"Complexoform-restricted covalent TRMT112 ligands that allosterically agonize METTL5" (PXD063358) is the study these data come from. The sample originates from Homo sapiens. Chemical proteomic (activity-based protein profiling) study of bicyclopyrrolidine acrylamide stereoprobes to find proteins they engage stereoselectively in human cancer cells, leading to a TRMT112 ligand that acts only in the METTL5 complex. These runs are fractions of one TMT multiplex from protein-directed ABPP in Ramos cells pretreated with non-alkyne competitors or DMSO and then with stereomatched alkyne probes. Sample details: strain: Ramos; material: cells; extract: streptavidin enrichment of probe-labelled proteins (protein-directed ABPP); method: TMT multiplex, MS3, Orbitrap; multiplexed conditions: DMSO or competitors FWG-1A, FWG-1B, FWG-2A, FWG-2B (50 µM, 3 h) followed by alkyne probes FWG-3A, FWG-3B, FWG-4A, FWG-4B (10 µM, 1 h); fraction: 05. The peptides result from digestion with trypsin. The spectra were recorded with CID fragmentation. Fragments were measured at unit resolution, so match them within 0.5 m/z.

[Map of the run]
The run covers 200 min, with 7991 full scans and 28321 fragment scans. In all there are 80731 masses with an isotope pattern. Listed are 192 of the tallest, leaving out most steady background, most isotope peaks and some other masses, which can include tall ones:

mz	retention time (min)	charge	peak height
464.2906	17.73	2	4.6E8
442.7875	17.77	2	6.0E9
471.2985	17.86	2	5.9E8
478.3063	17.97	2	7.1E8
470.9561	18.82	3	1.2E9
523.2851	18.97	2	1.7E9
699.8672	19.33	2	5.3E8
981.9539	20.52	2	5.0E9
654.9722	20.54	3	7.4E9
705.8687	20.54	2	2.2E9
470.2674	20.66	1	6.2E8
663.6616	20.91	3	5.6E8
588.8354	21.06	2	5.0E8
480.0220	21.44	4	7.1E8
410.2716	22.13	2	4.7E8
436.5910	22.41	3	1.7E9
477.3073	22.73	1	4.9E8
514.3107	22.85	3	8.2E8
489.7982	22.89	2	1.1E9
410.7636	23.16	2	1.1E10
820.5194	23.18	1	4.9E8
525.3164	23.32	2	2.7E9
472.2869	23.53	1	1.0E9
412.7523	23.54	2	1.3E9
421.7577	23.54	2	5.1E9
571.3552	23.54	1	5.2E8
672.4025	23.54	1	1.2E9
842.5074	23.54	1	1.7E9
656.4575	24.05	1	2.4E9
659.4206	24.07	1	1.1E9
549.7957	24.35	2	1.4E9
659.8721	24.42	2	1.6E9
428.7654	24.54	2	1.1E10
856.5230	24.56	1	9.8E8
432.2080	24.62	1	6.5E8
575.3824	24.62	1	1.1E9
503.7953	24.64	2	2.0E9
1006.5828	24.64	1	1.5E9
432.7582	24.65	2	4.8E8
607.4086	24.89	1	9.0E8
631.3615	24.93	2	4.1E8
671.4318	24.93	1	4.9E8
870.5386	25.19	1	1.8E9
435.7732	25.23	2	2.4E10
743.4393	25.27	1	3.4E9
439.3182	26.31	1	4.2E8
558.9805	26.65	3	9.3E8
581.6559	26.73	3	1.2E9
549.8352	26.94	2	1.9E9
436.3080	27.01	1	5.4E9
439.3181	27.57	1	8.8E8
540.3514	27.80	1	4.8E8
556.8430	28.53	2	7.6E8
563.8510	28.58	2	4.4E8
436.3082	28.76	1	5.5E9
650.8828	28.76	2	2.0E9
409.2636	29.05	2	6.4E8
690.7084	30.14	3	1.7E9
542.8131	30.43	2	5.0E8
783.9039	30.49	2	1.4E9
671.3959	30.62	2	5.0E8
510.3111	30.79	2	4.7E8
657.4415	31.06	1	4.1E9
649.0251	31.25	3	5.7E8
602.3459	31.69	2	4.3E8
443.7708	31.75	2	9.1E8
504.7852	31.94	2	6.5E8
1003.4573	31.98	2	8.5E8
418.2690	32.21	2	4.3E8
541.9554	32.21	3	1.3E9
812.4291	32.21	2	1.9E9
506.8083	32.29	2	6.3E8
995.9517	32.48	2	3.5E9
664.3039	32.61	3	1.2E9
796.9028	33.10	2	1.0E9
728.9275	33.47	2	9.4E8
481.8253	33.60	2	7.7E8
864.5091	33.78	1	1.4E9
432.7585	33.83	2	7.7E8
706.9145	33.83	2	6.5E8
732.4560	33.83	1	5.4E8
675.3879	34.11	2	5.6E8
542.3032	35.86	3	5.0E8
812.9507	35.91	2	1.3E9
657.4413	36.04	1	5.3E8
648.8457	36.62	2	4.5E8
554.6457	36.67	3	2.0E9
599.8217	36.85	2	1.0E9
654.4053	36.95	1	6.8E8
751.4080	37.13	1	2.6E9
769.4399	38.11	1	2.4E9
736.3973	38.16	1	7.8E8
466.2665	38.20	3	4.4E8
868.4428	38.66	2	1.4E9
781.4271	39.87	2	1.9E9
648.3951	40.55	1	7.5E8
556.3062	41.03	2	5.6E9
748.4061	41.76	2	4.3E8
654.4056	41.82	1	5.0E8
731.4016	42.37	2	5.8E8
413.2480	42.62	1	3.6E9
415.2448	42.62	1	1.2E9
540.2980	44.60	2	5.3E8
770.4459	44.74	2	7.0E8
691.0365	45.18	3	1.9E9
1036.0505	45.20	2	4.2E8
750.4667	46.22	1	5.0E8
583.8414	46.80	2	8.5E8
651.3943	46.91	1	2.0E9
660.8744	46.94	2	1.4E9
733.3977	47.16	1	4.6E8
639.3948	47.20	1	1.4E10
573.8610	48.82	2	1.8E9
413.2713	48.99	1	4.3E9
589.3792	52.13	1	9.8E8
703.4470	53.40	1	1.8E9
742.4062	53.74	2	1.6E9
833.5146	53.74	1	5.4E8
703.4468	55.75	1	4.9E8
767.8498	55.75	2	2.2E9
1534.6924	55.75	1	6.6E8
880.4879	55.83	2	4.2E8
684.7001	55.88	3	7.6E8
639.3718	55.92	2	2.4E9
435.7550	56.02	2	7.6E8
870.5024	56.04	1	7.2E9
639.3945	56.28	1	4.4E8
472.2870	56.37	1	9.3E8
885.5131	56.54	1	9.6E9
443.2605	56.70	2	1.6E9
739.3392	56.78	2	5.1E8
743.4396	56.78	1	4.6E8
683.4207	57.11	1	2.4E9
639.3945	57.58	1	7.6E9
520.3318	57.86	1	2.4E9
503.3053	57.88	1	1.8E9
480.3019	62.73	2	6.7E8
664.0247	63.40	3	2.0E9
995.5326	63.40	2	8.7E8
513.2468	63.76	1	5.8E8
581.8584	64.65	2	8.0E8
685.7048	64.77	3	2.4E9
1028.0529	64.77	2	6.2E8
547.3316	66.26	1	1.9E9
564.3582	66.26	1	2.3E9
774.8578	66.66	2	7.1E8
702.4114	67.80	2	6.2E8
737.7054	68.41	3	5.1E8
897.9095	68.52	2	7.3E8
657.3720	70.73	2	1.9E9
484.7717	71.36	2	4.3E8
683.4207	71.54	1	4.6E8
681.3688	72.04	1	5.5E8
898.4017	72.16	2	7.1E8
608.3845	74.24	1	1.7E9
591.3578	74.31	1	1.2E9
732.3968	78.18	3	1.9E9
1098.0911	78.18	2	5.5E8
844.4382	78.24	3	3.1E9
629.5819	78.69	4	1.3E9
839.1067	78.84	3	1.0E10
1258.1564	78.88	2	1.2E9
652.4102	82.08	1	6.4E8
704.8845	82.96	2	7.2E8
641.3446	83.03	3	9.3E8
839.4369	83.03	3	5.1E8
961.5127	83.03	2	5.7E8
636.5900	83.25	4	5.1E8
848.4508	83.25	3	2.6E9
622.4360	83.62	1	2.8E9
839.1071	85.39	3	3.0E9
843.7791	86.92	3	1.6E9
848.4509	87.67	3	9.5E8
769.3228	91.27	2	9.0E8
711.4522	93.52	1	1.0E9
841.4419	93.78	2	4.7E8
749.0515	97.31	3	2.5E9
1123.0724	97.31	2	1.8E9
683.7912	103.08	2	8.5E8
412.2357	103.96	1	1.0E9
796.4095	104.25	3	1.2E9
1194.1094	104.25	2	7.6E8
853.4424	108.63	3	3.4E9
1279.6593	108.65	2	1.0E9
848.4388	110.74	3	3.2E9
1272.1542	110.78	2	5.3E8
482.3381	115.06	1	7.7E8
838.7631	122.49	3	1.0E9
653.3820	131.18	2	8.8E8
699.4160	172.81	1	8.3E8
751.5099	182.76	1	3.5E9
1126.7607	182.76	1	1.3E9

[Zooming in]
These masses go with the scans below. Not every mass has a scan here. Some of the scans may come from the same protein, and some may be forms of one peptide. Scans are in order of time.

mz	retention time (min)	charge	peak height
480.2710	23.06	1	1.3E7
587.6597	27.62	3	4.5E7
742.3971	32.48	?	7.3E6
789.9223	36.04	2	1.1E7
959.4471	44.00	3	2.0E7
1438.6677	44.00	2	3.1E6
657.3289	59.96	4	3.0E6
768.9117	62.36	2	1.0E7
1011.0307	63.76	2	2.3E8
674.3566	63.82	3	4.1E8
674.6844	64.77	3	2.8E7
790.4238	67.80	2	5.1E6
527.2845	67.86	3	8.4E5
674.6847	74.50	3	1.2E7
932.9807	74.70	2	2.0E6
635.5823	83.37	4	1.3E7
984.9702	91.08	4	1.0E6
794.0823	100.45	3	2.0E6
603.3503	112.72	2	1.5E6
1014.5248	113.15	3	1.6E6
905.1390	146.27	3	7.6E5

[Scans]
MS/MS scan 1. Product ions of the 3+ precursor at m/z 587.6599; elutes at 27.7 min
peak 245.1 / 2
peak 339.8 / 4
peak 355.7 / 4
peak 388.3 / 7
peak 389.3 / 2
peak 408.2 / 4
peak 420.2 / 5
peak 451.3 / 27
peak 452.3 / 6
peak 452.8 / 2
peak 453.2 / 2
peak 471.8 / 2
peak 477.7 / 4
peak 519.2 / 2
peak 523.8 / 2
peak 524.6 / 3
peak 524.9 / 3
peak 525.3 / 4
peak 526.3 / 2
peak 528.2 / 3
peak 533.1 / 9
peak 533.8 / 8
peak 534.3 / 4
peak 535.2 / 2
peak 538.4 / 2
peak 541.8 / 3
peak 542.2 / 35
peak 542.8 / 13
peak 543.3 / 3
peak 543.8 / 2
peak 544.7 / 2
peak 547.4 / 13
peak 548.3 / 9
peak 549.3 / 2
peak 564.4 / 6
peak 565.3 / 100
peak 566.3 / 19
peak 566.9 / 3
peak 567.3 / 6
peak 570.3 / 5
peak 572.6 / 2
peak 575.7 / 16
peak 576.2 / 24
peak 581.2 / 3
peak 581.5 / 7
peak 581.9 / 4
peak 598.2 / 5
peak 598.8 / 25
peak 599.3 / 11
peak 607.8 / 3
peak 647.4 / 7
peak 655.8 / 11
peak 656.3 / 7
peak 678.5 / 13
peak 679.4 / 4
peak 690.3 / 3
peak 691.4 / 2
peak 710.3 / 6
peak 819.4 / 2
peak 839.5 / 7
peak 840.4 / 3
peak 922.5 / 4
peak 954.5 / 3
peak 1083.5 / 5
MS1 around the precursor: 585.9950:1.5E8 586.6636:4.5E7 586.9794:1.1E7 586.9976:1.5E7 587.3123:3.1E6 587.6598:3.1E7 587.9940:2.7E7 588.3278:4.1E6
Peak annotations:
b4 2+: 420.2
y1: 451.3
y1 13C: 452.3
b6-H2O 2+: 533.1
b6 2+: 542.2
b2: 547.4
y2: 565.3
y2 13C: 566.3
b7 2+ or y7-H2O 2+: 598.8
y7 2+: 607.8
b8 2+: 655.8
y3: 678.5
y3 13C: 679.4
b3: 710.3
b4: 839.5
b4 13C: 840.4
y5: 922.5
b5: 954.5
b6: 1083.5
First choice: NK(+304.21)YEDEINK(+304.21) 99%

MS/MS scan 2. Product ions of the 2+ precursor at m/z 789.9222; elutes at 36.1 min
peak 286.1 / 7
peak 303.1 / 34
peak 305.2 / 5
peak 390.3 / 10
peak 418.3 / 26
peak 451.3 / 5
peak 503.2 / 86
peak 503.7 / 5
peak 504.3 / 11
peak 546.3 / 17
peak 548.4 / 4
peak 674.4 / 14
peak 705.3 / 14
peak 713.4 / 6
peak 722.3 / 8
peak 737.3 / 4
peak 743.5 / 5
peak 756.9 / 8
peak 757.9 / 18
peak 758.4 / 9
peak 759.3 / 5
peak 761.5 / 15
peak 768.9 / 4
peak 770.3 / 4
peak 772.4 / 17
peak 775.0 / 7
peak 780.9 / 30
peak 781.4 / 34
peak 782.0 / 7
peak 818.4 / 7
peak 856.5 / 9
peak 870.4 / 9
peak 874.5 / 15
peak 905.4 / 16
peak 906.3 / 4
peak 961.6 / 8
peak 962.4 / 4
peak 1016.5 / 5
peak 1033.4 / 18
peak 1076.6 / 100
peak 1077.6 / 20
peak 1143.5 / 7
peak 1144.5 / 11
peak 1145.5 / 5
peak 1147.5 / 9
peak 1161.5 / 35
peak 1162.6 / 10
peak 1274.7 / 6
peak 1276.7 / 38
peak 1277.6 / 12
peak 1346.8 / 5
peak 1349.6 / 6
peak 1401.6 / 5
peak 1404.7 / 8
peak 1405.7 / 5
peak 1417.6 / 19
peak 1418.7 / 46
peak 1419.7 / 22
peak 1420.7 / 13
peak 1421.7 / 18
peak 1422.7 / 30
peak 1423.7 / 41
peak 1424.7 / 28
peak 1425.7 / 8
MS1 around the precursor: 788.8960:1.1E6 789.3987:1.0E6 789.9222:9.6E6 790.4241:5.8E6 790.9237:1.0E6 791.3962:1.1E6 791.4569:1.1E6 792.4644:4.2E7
Peak annotations:
y2-NH3: 286.1
y2: 303.1
a1: 390.3
b1: 418.3
y4: 503.2
b2: 546.3
b3: 674.4
y6: 705.3
b4-H2O: 743.5
b4: 761.5
precursor-H2O 2+: 781.4
y7: 818.4
b5-H2O: 856.5
b5: 874.5
y8: 905.4
y8 13C: 906.3
b6: 961.6
b6 13C: 962.4
y9-NH3: 1016.5
y9: 1033.4
b7: 1076.6
b7 13C: 1077.6
y10-H2O: 1143.5
y10-NH3: 1144.5
y10-NH3 13C: 1145.5
b8: 1147.5
y10: 1161.5
y10 13C: 1162.6
b9: 1276.7
b9 13C: 1277.6
b10: 1404.7
b10 13C: 1405.7
First choice: (+304.21)-LQQSISDAEQR 99%

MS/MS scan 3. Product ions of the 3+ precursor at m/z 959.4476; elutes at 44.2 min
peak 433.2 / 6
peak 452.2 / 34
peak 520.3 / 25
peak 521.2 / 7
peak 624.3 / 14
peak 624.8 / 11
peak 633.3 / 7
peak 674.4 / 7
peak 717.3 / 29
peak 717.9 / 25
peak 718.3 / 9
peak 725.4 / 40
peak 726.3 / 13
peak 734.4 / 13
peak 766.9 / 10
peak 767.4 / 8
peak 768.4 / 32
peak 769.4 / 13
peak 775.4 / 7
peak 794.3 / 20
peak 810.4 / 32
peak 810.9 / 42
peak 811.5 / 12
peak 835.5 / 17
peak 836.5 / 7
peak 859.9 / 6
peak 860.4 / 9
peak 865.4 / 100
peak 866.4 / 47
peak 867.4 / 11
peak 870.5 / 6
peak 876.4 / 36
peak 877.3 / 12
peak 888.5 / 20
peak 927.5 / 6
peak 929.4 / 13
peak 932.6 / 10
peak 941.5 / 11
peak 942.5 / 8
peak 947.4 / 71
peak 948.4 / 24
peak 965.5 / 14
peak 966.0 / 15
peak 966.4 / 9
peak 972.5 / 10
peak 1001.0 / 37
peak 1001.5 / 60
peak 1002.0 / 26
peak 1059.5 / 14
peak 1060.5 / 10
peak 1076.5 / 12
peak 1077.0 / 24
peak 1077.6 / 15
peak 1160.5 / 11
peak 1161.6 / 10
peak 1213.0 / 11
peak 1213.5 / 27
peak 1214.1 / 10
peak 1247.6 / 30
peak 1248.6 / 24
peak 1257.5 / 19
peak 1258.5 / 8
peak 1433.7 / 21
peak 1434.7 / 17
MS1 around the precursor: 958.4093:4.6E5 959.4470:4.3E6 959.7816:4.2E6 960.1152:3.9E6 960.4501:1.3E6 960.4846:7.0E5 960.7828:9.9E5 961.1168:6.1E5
Peak annotations:
y5: 433.2
b1: 452.2
y6: 520.3
y13 2+: 624.3
y7: 633.3
y15 2+ or y8-NH3: 717.3
b4: 725.4
b4 13C: 726.3
y8: 734.4
y16 2+: 766.9
y17 2+: 810.4
y9: 835.5
y9 13C: 836.5
y18 2+: 860.4
b5: 876.4
b5 13C: 877.3
b6-H2O: 929.4
b6: 947.4
b6 13C: 948.4
y20 2+: 966.0
y10: 972.5
y21 2+: 1001.5
y11: 1059.5
y11 13C: 1060.5
y22 2+: 1077.0
y12: 1160.5
y12 13C: 1161.6
y25 2+: 1213.0
y13: 1247.6
y13 13C: 1248.6
b9: 1257.5
b9 13C: 1258.5
y15: 1433.7
y15 13C: 1434.7
First choice: (+304.21)-M(+15.99)SGEC(+47.98)APNVSVSVSTSHTTISGGGSR 90%

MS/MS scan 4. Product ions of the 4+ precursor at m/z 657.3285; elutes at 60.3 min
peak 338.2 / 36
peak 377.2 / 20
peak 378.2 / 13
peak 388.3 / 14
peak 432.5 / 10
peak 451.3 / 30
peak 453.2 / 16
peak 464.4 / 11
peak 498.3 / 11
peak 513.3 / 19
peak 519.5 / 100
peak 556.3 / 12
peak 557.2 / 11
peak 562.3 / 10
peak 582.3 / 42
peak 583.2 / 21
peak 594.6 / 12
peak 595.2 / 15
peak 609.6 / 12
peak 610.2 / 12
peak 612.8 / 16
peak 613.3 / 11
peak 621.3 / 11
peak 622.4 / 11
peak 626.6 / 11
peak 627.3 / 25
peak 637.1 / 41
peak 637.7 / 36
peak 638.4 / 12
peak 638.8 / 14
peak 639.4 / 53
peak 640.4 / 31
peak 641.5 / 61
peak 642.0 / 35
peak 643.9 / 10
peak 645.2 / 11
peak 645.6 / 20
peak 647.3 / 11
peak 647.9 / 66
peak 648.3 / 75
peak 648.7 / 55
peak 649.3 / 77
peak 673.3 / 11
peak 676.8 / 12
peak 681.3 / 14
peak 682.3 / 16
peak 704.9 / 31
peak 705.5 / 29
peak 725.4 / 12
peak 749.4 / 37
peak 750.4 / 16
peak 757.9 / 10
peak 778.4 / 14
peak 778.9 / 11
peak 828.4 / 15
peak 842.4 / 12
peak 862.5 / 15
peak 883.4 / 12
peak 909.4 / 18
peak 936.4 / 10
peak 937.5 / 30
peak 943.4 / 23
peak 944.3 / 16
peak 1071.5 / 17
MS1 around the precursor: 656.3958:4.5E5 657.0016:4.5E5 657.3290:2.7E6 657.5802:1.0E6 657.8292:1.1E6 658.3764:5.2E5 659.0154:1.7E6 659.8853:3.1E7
Peak annotations:
y2: 338.2
y3: 453.2
y4: 582.3
y4 13C: 583.2
b6 2+: 648.3
y5: 681.3
b7 2+: 704.9
b4: 749.4
b4 13C: 750.4
b8 2+: 778.4
y6: 828.4
b9 2+: 842.4
b5: 862.5
y7: 943.4
y7 13C: 944.3
y8: 1071.5
First choice: (+304.21)-LDSELK(+304.21)NM(+15.99)QDM(+15.99)VEDYR 99%

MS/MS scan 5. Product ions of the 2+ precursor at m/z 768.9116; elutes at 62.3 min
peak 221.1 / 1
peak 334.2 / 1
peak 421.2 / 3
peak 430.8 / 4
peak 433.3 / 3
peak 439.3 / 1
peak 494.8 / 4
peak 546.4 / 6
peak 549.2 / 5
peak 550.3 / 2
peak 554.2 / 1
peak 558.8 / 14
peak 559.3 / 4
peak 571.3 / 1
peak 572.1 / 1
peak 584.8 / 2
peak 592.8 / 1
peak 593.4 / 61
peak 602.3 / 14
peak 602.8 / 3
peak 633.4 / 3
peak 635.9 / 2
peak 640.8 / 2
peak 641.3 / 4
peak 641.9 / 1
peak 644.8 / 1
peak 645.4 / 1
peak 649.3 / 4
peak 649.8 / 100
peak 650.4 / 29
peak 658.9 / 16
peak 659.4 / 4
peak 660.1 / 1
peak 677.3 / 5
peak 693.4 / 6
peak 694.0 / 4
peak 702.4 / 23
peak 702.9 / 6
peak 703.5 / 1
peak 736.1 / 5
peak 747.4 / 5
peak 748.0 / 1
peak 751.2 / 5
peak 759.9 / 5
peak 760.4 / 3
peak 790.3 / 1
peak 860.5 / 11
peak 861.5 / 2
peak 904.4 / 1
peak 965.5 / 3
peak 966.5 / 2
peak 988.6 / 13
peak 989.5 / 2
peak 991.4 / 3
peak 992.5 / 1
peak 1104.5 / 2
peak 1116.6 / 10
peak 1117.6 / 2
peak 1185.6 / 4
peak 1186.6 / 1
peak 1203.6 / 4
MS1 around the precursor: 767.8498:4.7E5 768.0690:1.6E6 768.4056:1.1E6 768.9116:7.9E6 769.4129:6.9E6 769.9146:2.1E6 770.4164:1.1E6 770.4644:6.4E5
Peak annotations:
y3: 334.2
y4: 421.2
b1: 433.3
b2: 546.4
y5: 549.2
y5 13C: 550.3
b3: 633.4
y6-H2O: 659.4
y6: 677.3
b4: 747.4
precursor-H2O 2+: 759.9
b5: 860.5
b5 13C: 861.5
b6: 988.6
b6 13C: 989.5
y9: 991.4
y9 13C: 992.5
b7: 1116.6
b7 13C: 1117.6
b8-H2O: 1185.6
b8: 1203.6
First choice: (+304.21)-QISNLQQSISD 99%

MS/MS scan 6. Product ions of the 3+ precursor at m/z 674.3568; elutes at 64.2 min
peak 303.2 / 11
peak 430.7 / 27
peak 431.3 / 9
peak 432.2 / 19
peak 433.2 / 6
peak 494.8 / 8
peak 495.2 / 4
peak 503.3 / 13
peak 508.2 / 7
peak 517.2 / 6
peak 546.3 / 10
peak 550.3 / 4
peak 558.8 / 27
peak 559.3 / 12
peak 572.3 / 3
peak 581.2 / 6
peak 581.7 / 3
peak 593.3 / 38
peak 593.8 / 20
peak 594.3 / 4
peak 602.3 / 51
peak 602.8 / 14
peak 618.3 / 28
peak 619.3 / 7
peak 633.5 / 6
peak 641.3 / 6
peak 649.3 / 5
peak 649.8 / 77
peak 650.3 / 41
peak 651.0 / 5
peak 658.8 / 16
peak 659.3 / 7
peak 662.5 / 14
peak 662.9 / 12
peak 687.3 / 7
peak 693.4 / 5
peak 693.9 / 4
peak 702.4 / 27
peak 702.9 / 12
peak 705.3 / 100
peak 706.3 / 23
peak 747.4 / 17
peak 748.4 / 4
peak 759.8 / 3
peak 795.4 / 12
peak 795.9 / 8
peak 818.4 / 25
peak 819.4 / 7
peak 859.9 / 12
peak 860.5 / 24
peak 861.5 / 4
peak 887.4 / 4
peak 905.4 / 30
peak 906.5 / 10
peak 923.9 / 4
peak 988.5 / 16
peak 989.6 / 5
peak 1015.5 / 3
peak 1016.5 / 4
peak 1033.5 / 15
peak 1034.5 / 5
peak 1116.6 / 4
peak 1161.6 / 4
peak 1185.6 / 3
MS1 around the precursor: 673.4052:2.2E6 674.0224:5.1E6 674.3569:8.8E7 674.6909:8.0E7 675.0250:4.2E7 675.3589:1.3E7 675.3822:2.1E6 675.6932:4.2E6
Relative to scan 2, this peptide measures about 442.22 Da heavier. Shared peaks include that scan's y2, y4, y6, y7, y8, y9 and y10. Moved by the same mass: scan 2's b1 to 860.5 (b5 here), b2 to 988.5 (b6 here), b3 to 1116.6 (b7 here).
Peak annotations:
y2: 303.2
y3: 432.2
b6 2+: 494.8
y4: 503.3
y9-H2O 2+: 508.2
y9 2+: 517.2
b2: 546.3
b7 2+: 558.8
y10-H2O 2+: 572.3
y10 2+: 581.2
b8-H2O 2+: 593.3
b8 2+: 602.3
y5: 618.3
y5 13C: 619.3
b3: 633.5
b9-H2O 2+: 649.8
b9 2+: 658.8
y6-H2O: 687.3
b10-H2O 2+: 693.4
b10 2+: 702.4
y6: 705.3
y6 13C: 706.3
b4: 747.4
b4 13C: 748.4
b12 2+ or y14 2+: 795.4
y7: 818.4
y7 13C: 819.4
b13 2+: 859.9
b5: 860.5
b5 13C: 861.5
y8: 905.4
y8 13C: 906.5
b14 2+: 923.9
b6: 988.5
b6 13C: 989.6
y9-H2O: 1015.5
y9-NH3: 1016.5
y9: 1033.5
y9 13C: 1034.5
b7: 1116.6
y10: 1161.6
First choice: (+304.21)-QISNLQQSISDAEQR 99%

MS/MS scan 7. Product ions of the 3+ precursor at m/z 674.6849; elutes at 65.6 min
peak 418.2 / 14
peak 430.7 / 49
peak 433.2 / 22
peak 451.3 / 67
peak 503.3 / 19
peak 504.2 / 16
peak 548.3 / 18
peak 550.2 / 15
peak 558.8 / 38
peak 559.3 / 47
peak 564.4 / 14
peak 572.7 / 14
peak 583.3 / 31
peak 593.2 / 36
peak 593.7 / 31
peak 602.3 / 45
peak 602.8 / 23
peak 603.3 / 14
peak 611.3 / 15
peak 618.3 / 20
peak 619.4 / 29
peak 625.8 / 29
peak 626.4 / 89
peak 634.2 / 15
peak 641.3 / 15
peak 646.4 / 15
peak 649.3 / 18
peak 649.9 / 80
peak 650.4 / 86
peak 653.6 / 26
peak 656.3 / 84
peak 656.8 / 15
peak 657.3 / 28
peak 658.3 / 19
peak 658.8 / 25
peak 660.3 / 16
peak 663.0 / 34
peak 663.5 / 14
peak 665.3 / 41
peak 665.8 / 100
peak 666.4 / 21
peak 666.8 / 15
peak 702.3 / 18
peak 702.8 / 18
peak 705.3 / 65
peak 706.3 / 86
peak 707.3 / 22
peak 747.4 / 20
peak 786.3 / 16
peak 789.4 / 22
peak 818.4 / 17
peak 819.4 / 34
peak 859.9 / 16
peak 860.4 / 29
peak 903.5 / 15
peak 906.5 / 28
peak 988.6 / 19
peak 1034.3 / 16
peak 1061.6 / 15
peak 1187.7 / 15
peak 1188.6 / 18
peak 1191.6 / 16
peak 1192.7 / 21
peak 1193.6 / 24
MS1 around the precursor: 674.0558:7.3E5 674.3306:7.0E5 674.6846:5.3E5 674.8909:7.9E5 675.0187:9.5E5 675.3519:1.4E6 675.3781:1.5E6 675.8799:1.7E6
Compared with scan 6, this peptide measures about 0.98 Da heavier. The peaks in common include scan 6's b4, b6, b7 2+ and b13 2+.
Peak annotations:
y3 or b1: 433.2
y4: 504.2
b7 2+: 559.3
b8 2+: 602.8
y5: 619.4
b9-H2O 2+: 649.9
y6: 706.3
y6 13C: 707.3
b4: 747.4
y7: 819.4
b13 2+: 859.9
y8: 906.5
b6: 988.6
First choice: (+304.21)-QISNLQQSISDAEQ(+0.98)R 85%

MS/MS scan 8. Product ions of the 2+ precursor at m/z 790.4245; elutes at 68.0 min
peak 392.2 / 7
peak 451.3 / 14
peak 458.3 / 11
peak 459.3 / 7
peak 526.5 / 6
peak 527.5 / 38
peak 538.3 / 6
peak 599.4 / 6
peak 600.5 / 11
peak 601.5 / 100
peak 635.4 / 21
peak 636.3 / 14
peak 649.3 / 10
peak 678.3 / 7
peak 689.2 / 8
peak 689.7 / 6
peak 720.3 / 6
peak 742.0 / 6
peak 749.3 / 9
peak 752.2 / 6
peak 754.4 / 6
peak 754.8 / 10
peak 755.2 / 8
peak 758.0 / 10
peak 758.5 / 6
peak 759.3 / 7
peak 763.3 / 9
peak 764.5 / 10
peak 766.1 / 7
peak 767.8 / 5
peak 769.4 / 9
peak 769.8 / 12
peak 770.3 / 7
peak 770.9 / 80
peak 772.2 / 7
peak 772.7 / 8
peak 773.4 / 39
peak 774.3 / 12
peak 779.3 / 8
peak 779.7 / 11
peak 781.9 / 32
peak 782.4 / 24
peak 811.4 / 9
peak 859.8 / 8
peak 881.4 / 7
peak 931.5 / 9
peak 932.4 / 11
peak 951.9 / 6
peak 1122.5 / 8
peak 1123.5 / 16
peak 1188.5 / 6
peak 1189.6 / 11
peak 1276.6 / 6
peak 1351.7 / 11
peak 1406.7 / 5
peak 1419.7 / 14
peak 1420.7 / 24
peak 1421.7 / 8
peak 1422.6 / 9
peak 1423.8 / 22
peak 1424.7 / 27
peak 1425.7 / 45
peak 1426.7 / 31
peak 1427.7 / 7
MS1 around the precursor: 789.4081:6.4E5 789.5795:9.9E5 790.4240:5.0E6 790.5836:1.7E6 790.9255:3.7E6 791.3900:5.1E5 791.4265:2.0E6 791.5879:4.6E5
Peak annotations:
b1: 392.2
y4: 458.3
b3: 649.3
b4: 720.3
precursor-H2O 2+: 781.9
y8: 931.5
b7: 1122.5
y10: 1188.5
First choice: (+304.21)-SQEAC(+57.02)LEAVLR 90%

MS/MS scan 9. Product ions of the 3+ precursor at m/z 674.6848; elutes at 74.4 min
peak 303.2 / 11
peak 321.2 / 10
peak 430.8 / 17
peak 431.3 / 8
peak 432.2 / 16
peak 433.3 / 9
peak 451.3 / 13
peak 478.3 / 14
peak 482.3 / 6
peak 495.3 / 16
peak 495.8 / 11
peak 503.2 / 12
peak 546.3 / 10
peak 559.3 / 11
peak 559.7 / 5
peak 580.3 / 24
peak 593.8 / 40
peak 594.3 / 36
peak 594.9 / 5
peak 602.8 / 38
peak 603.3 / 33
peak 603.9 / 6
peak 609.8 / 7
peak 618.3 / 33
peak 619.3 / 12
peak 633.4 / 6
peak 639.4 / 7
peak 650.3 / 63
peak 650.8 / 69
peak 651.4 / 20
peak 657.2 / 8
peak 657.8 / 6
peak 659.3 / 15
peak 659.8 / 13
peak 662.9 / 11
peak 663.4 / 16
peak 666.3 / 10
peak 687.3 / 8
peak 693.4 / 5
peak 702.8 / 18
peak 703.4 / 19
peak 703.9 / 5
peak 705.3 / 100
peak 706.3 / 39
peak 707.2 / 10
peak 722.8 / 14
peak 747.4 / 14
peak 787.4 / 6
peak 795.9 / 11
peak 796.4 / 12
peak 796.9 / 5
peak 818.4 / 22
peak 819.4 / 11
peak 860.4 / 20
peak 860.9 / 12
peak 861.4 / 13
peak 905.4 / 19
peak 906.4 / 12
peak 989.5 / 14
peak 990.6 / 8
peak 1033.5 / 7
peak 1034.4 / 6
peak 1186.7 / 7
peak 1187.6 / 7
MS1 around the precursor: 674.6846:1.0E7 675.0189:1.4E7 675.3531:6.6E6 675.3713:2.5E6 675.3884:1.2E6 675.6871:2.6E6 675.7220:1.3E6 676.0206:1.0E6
The same precursor as scan 7, but 9 min later. A modification may sit on another residue here, which would move the fragments between the two sites. The peaks in common include that scan's b4, b7 2+ and b8 2+.
Peak annotations:
y2: 303.2
y3: 432.2
y4: 503.2
b2: 546.3
b7 2+: 559.3
b8-H2O 2+: 593.8
b8 2+: 602.8
y5: 618.3
y5 13C: 619.3
b3: 633.4
b9-H2O 2+: 650.3
b9 2+: 659.3
y6-H2O: 687.3
b10 2+: 703.4
y6: 705.3
y6 13C: 706.3
b4: 747.4
b12 2+: 796.4
y7: 818.4
y7 13C: 819.4
b5 or b13 2+: 860.4
y8: 905.4
y8 13C: 906.4
b6: 989.5
b6 13C: 990.6
y9: 1033.5
b8-H2O: 1186.7
First choice: (+304.21)-QISNLQ(+0.98)QSISDAEQR 55%; else (+304.21)-QISN(+0.98)LQQSISDAEQR 35%
Localization is not certain.

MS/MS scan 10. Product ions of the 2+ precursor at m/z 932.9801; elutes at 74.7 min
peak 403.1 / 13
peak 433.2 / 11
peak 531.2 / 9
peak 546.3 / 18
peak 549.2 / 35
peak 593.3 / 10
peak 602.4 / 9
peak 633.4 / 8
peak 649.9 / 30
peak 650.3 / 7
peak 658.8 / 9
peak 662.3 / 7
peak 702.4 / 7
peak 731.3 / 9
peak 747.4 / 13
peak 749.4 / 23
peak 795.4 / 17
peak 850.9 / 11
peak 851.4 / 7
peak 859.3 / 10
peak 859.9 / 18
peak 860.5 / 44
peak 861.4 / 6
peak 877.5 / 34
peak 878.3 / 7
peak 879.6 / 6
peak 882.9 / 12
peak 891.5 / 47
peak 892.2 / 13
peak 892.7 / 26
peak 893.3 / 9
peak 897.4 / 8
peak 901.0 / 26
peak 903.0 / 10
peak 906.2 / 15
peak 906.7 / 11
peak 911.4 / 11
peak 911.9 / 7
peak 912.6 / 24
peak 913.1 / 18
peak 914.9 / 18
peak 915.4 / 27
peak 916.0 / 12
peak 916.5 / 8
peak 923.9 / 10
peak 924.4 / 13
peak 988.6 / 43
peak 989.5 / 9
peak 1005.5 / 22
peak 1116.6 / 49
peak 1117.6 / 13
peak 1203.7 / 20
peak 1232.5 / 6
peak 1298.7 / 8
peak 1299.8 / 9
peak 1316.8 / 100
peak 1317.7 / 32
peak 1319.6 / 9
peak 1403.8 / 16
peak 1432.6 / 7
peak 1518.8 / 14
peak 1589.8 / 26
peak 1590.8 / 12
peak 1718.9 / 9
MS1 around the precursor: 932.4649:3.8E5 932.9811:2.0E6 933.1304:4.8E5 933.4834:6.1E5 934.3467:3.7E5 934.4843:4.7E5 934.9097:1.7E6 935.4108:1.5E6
Compared with scan 6, this peptide measures about 156.10 Da lighter. The peaks in common include scan 6's b2, b3, b4, b5, b6 and b7. Moved by the same mass: scan 6's y6 to 549.2 (y5 here), y7 to 662.3 (y6 here), y8 to 749.4 (y7 here), y9 to 877.5 (y8 here), y10 to 1005.5 (y9 here).
Peak annotations:
b1: 433.2
y5-H2O: 531.2
b2: 546.3
y5: 549.2
b3: 633.4
y6: 662.3
y7-H2O: 731.3
b4: 747.4
y7: 749.4
b5: 860.5
b5 13C: 861.4
y8: 877.5
y8 13C: 878.3
precursor-H2O 2+: 923.9
b6: 988.6
b6 13C: 989.5
y9: 1005.5
b7: 1116.6
b7 13C: 1117.6
b8: 1203.7
y11: 1232.5
b9-H2O: 1298.7
b9-NH3: 1299.8
b9: 1316.8
b9 13C: 1317.7
y12: 1319.6
b10: 1403.8
y13: 1432.6
b11: 1518.8
b12: 1589.8
b12 13C: 1590.8
b13: 1718.9
First choice: (+304.21)-QISNLQQSISDAEQ 99%

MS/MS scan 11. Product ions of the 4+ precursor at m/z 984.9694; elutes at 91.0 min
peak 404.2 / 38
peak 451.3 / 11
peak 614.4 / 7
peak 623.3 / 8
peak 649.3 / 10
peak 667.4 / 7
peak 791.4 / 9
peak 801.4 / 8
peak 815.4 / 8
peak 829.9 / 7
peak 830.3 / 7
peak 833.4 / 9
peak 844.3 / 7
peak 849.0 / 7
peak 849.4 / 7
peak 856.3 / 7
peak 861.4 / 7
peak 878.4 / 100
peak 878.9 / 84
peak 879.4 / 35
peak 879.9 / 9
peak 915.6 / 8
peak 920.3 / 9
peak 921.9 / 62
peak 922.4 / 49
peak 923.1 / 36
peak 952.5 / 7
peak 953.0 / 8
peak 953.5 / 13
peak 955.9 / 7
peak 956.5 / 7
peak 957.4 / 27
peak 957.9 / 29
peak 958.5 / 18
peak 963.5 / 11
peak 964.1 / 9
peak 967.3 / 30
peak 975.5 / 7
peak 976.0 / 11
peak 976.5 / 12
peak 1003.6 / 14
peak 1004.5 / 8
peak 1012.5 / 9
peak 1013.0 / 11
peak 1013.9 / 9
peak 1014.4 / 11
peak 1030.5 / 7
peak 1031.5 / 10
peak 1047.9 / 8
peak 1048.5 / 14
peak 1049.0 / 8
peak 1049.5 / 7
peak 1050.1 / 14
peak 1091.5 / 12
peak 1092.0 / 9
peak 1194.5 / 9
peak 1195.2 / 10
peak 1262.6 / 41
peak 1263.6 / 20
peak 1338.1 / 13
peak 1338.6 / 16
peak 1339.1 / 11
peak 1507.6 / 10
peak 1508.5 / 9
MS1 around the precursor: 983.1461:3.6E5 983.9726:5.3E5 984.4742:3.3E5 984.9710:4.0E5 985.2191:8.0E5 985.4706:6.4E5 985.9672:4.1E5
Peak annotations:
b1: 404.2
b3: 614.4
y15 2+: 801.4
y16 2+: 829.9
y17 2+: 878.4
b6: 915.6
y18 2+: 921.9
y19 2+: 957.9
b15 2+: 1012.5
y20 2+: 1014.4
b17 2+: 1091.5
y23 2+: 1194.5
b9: 1262.6
b9 13C: 1263.6
y25 2+: 1338.6
First choice: (+304.21)-VPLGDEM(+15.99)TVC(+57.02)QC(+57.02)EALASPGPPAPHMEAEGPVDVR 90%

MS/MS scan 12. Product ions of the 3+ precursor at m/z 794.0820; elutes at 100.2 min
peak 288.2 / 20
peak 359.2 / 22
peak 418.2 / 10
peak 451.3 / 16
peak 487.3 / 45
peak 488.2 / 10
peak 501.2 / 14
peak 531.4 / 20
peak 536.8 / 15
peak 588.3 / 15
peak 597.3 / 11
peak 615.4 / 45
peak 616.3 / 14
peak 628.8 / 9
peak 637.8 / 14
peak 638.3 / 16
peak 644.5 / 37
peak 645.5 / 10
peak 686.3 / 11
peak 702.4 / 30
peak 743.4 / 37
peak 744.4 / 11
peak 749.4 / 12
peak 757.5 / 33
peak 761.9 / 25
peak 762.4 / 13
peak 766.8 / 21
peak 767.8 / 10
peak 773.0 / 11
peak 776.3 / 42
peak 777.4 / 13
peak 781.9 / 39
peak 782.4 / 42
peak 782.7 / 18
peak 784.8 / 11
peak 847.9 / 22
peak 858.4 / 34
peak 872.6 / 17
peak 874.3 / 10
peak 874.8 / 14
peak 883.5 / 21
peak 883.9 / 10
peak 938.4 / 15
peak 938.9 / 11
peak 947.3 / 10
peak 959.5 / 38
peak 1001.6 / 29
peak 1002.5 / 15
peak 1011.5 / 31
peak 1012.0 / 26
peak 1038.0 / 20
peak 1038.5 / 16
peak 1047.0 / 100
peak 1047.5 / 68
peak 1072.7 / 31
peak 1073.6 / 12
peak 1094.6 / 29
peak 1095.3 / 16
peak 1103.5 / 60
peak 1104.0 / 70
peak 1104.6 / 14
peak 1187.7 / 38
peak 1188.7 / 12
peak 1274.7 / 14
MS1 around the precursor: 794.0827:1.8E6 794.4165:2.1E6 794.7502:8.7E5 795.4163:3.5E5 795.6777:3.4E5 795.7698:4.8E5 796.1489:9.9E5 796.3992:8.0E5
Peak annotations:
y2: 288.2
y3: 359.2
b1: 418.2
y4: 487.3
y4 13C: 488.2
b2: 531.4
y11 2+ or y5-H2O: 597.3
y5: 615.4
y5 13C: 616.3
b9 2+: 638.3
b3: 644.5
b3 13C: 645.5
y6: 686.3
b10-H2O 2+: 702.4
y7: 743.4
y7 13C: 744.4
b4: 757.5
b11 2+: 761.9
b13 2+: 847.9
y8: 858.4
b5: 872.6
b14 2+: 883.5
y9: 959.5
b6: 1001.6
b6 13C: 1002.5
b16 2+: 1011.5
b17-H2O 2+: 1038.0
b17 2+: 1047.0
b7: 1072.7
b7 13C: 1073.6
b18-H2O 2+: 1094.6
b18 2+: 1104.0
b8: 1187.7
b8 13C: 1188.7
b9: 1274.7
First choice: (+304.21)-IIILDEADSM(+15.99)TDGAQQALR 99%

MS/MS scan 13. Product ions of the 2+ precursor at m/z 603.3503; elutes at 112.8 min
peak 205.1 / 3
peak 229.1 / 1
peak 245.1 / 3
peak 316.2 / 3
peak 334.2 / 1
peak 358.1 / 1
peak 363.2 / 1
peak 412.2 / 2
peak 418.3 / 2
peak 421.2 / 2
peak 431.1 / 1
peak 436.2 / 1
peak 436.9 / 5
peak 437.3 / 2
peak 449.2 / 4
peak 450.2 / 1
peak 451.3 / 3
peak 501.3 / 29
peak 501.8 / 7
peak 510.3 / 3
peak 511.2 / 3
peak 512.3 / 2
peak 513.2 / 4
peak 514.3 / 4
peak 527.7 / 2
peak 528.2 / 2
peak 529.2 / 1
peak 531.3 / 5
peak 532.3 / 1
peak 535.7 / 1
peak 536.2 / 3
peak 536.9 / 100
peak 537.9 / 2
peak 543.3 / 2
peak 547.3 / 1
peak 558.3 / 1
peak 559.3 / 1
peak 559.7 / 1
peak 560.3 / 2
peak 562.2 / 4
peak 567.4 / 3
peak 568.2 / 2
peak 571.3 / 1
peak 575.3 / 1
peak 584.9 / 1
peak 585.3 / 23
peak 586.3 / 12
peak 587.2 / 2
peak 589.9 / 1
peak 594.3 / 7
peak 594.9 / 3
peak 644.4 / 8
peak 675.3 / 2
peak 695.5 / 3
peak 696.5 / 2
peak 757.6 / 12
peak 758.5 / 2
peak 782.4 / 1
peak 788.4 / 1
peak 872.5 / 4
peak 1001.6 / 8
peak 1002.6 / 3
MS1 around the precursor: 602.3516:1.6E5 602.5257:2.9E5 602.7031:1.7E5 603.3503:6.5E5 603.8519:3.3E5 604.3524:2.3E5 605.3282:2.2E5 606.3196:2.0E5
Against scan 12, this peptide measures about 1174.54 Da lighter. The peaks in common include scan 12's b2, b3, b4, b5 and b6.
Peak annotations:
y2: 205.1
y3-H2O: 316.2
y4: 449.2
y4 13C: 450.2
b2-H2O: 513.2
b2: 531.3
b2 13C: 532.3
y5: 562.2
precursor-H2O 2+: 594.3
b3: 644.4
y6: 675.3
b4: 757.6
b4 13C: 758.5
b5: 872.5
b6: 1001.6
b6 13C: 1002.6
First choice: (+304.21)-IIILDEAD 99%

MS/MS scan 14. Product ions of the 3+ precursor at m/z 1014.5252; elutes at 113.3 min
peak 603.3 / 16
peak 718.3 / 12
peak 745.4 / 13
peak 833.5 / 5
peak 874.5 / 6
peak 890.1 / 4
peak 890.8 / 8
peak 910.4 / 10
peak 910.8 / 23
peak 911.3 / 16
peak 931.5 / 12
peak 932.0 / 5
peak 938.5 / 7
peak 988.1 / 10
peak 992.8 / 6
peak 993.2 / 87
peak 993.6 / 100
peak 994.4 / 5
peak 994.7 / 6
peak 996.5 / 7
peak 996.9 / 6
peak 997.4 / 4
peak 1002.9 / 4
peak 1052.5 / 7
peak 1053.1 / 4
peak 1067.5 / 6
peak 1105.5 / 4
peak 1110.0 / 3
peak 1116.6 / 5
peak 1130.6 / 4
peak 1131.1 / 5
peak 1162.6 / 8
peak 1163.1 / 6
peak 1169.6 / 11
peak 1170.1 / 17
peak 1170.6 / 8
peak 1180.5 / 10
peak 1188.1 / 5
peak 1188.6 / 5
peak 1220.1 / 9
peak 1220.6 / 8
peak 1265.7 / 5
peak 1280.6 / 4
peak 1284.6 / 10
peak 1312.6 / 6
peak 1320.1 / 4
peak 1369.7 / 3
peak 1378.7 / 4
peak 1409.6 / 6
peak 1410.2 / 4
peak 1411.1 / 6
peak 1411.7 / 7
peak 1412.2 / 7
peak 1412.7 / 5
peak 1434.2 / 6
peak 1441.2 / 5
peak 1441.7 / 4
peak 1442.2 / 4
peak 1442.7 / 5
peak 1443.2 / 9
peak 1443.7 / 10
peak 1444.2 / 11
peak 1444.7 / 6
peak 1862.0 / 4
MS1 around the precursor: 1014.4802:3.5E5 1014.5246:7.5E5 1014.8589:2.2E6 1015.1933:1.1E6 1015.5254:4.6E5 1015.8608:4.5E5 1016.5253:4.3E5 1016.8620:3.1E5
Peak annotations:
y5: 603.3
y6: 718.3
y7: 833.5
a5: 910.4
y13 2+: 931.5
b5: 938.5
y14 2+: 988.1
y15 2+: 1052.5
b6: 1067.5
y16 2+: 1110.0
b7: 1180.5
b15 2+: 1220.1
y8: 1265.7
y19 2+: 1312.6
b17 2+: 1320.1
b18 2+: 1369.7
y9: 1378.7
b19 2+: 1434.2
y13: 1862.0
First choice: (+304.21)-LM(+15.99)EEDELPSWIIK(+304.21)DDAEVER 99%

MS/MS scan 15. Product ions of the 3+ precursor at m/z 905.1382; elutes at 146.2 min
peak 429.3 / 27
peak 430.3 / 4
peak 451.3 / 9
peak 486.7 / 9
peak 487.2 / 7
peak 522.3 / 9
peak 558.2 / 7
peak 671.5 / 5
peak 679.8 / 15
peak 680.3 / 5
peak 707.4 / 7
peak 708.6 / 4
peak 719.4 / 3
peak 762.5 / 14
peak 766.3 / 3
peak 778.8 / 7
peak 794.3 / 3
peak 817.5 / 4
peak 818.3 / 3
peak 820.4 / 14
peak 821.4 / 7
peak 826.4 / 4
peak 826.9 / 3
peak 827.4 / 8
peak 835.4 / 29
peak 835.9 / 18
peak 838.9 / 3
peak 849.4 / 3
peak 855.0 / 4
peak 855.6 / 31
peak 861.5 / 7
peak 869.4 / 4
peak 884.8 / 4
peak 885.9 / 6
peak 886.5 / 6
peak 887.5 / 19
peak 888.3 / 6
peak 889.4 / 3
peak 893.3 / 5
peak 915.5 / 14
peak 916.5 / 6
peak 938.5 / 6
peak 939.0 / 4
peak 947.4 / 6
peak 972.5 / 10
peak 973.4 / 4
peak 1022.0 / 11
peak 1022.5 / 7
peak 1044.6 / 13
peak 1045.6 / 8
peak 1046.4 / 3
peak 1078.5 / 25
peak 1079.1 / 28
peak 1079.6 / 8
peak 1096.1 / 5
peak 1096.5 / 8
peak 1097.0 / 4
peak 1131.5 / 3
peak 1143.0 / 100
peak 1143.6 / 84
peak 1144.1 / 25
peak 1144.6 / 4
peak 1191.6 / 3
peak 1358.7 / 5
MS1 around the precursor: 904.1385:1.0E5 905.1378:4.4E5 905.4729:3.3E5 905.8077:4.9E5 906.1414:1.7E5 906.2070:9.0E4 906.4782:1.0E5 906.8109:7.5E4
Peak annotations:
y4: 429.3
y4 13C: 430.3
b6 2+: 486.7
y6: 671.5
b9 2+: 679.8
b11 2+: 778.8
b12 2+: 835.4
b5-H2O: 855.6
y8: 915.5
y8 13C: 916.5
b6: 972.5
b6 13C: 973.4
b15 2+: 1022.0
y9: 1044.6
y9 13C: 1045.6
b16 2+: 1078.5
b17 2+: 1143.0
b18 2+: 1191.6
b9: 1358.7
First choice: (+304.21)-RPGEEVPC(+57.02)EPTLEPFLEPSLL 99%

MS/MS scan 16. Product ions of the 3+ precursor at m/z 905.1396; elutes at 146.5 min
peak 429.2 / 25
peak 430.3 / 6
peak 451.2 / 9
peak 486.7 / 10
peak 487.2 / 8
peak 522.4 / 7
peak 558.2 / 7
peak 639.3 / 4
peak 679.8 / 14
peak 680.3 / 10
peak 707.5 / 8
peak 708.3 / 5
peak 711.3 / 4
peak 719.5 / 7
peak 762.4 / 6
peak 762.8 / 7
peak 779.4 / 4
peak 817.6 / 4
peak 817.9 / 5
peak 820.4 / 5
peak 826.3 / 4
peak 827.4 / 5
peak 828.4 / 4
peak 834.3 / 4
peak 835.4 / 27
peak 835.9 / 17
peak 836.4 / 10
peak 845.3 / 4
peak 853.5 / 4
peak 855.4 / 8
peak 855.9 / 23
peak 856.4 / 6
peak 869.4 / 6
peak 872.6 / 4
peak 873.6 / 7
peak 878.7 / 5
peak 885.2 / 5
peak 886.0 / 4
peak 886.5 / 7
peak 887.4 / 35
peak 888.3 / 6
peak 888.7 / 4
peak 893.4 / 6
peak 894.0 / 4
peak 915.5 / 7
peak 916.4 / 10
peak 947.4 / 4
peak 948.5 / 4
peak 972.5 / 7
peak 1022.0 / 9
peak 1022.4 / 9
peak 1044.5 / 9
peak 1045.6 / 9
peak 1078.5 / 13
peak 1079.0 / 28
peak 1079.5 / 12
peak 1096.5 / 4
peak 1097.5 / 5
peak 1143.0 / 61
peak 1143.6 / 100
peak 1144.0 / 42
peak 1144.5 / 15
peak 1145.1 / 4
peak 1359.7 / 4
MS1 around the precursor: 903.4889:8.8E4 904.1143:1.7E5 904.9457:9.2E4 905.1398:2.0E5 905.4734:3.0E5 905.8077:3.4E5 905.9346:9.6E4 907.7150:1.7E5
Same precursor as scan 15 and at about the same time. Shared peaks include that scan's b6, b6 2+, b9 2+, b12 2+, b15 2+, y4, y8 and y9.
Peak annotations:
y4: 429.2
y4 13C: 430.3
b6 2+: 486.7
b9 2+: 679.8
b12 2+: 835.4
b5-H2O: 855.4
b5: 873.6
y8: 915.5
b14 2+: 948.5
b6: 972.5
b15 2+: 1022.0
y9: 1044.5
b16 2+: 1079.0
b17 2+: 1143.6
First choice: (+304.21)-RPGEEVPC(+57.02)EPTLEPFLEPSLL 99%

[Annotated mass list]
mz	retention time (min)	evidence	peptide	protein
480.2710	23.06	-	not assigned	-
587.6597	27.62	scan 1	NK(+304.21)YEDEINK(+304.21)	KRT1 (or a close relative), a contaminant
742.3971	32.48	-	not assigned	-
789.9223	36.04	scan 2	(+304.21)-LQQSISDAEQR	KRT1 (or a close relative), a contaminant
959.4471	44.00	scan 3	(+304.21)-M(+15.99)SGEC(+47.98)APNVSVSVSTSHTTISGGGSR	KRT1 (or a close relative), a contaminant
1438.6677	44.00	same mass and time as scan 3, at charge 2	(+304.21)-M(+15.99)SGEC(+47.98)APNVSVSVSTSHTTISGGGSR	KRT1 (or a close relative), a contaminant
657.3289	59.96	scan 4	(+304.21)-LDSELK(+304.21)NM(+15.99)QDM(+15.99)VEDYR	KRT1 (or a close relative), a contaminant
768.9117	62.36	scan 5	(+304.21)-QISNLQQSISD	KRT1 (or a close relative), a contaminant
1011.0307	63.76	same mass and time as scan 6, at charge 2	(+304.21)-QISNLQQSISDAEQR	KRT1 (or a close relative), a contaminant
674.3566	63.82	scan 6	(+304.21)-QISNLQQSISDAEQR	KRT1 (or a close relative), a contaminant
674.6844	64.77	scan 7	(+304.21)-QISNLQQSISDAEQ(+0.98)R	KRT1 (or a close relative), a contaminant
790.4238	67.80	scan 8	(+304.21)-SQEAC(+57.02)LEAVLR	TEDC1
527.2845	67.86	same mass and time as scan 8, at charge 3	(+304.21)-SQEAC(+57.02)LEAVLR	TEDC1
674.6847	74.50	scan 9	(+304.21)-QISNLQ(+0.98)QSISDAEQR (site uncertain)	KRT1 (or a close relative), a contaminant
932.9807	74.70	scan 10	(+304.21)-QISNLQQSISDAEQ	KRT1 (or a close relative), a contaminant
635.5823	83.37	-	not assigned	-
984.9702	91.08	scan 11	(+304.21)-VPLGDEM(+15.99)TVC(+57.02)QC(+57.02)EALASPGPPAPHMEAEGPVDVR	TEDC1
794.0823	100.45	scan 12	(+304.21)-IIILDEADSM(+15.99)TDGAQQALR	RFC2
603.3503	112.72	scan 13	(+304.21)-IIILDEAD	RFC2
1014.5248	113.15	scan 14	(+304.21)-LM(+15.99)EEDELPSWIIK(+304.21)DDAEVER	SMARCA4 (or a close relative)
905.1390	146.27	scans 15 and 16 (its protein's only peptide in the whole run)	(+304.21)-RPGEEVPC(+57.02)EPTLEPFLEPSLL	YDJC (rests on one peptide)

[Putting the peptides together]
- Scans 1, 2, 3, 4, 5, 6, 7, 9 and 10: 7 peptides of Keratin, type II cytoskeletal 1 (KRT1, P04264), a common contaminant. These scans cover residues 252-276, 418-432 and 493-518 of its 644 residues. 1 of the peptides could also come from a close relative.
- Scans 8 and 11: 2 peptides of Tubulin epsilon and delta complex protein 1 (TEDC1, Q86SX3). These scans cover residues 133-166 and 457-467 of its 495 residues.
- Scans 12 and 13: 2 peptides of Replication factor C subunit 2 (RFC2, P35250). These scans cover residues 137-155 of its 354 residues.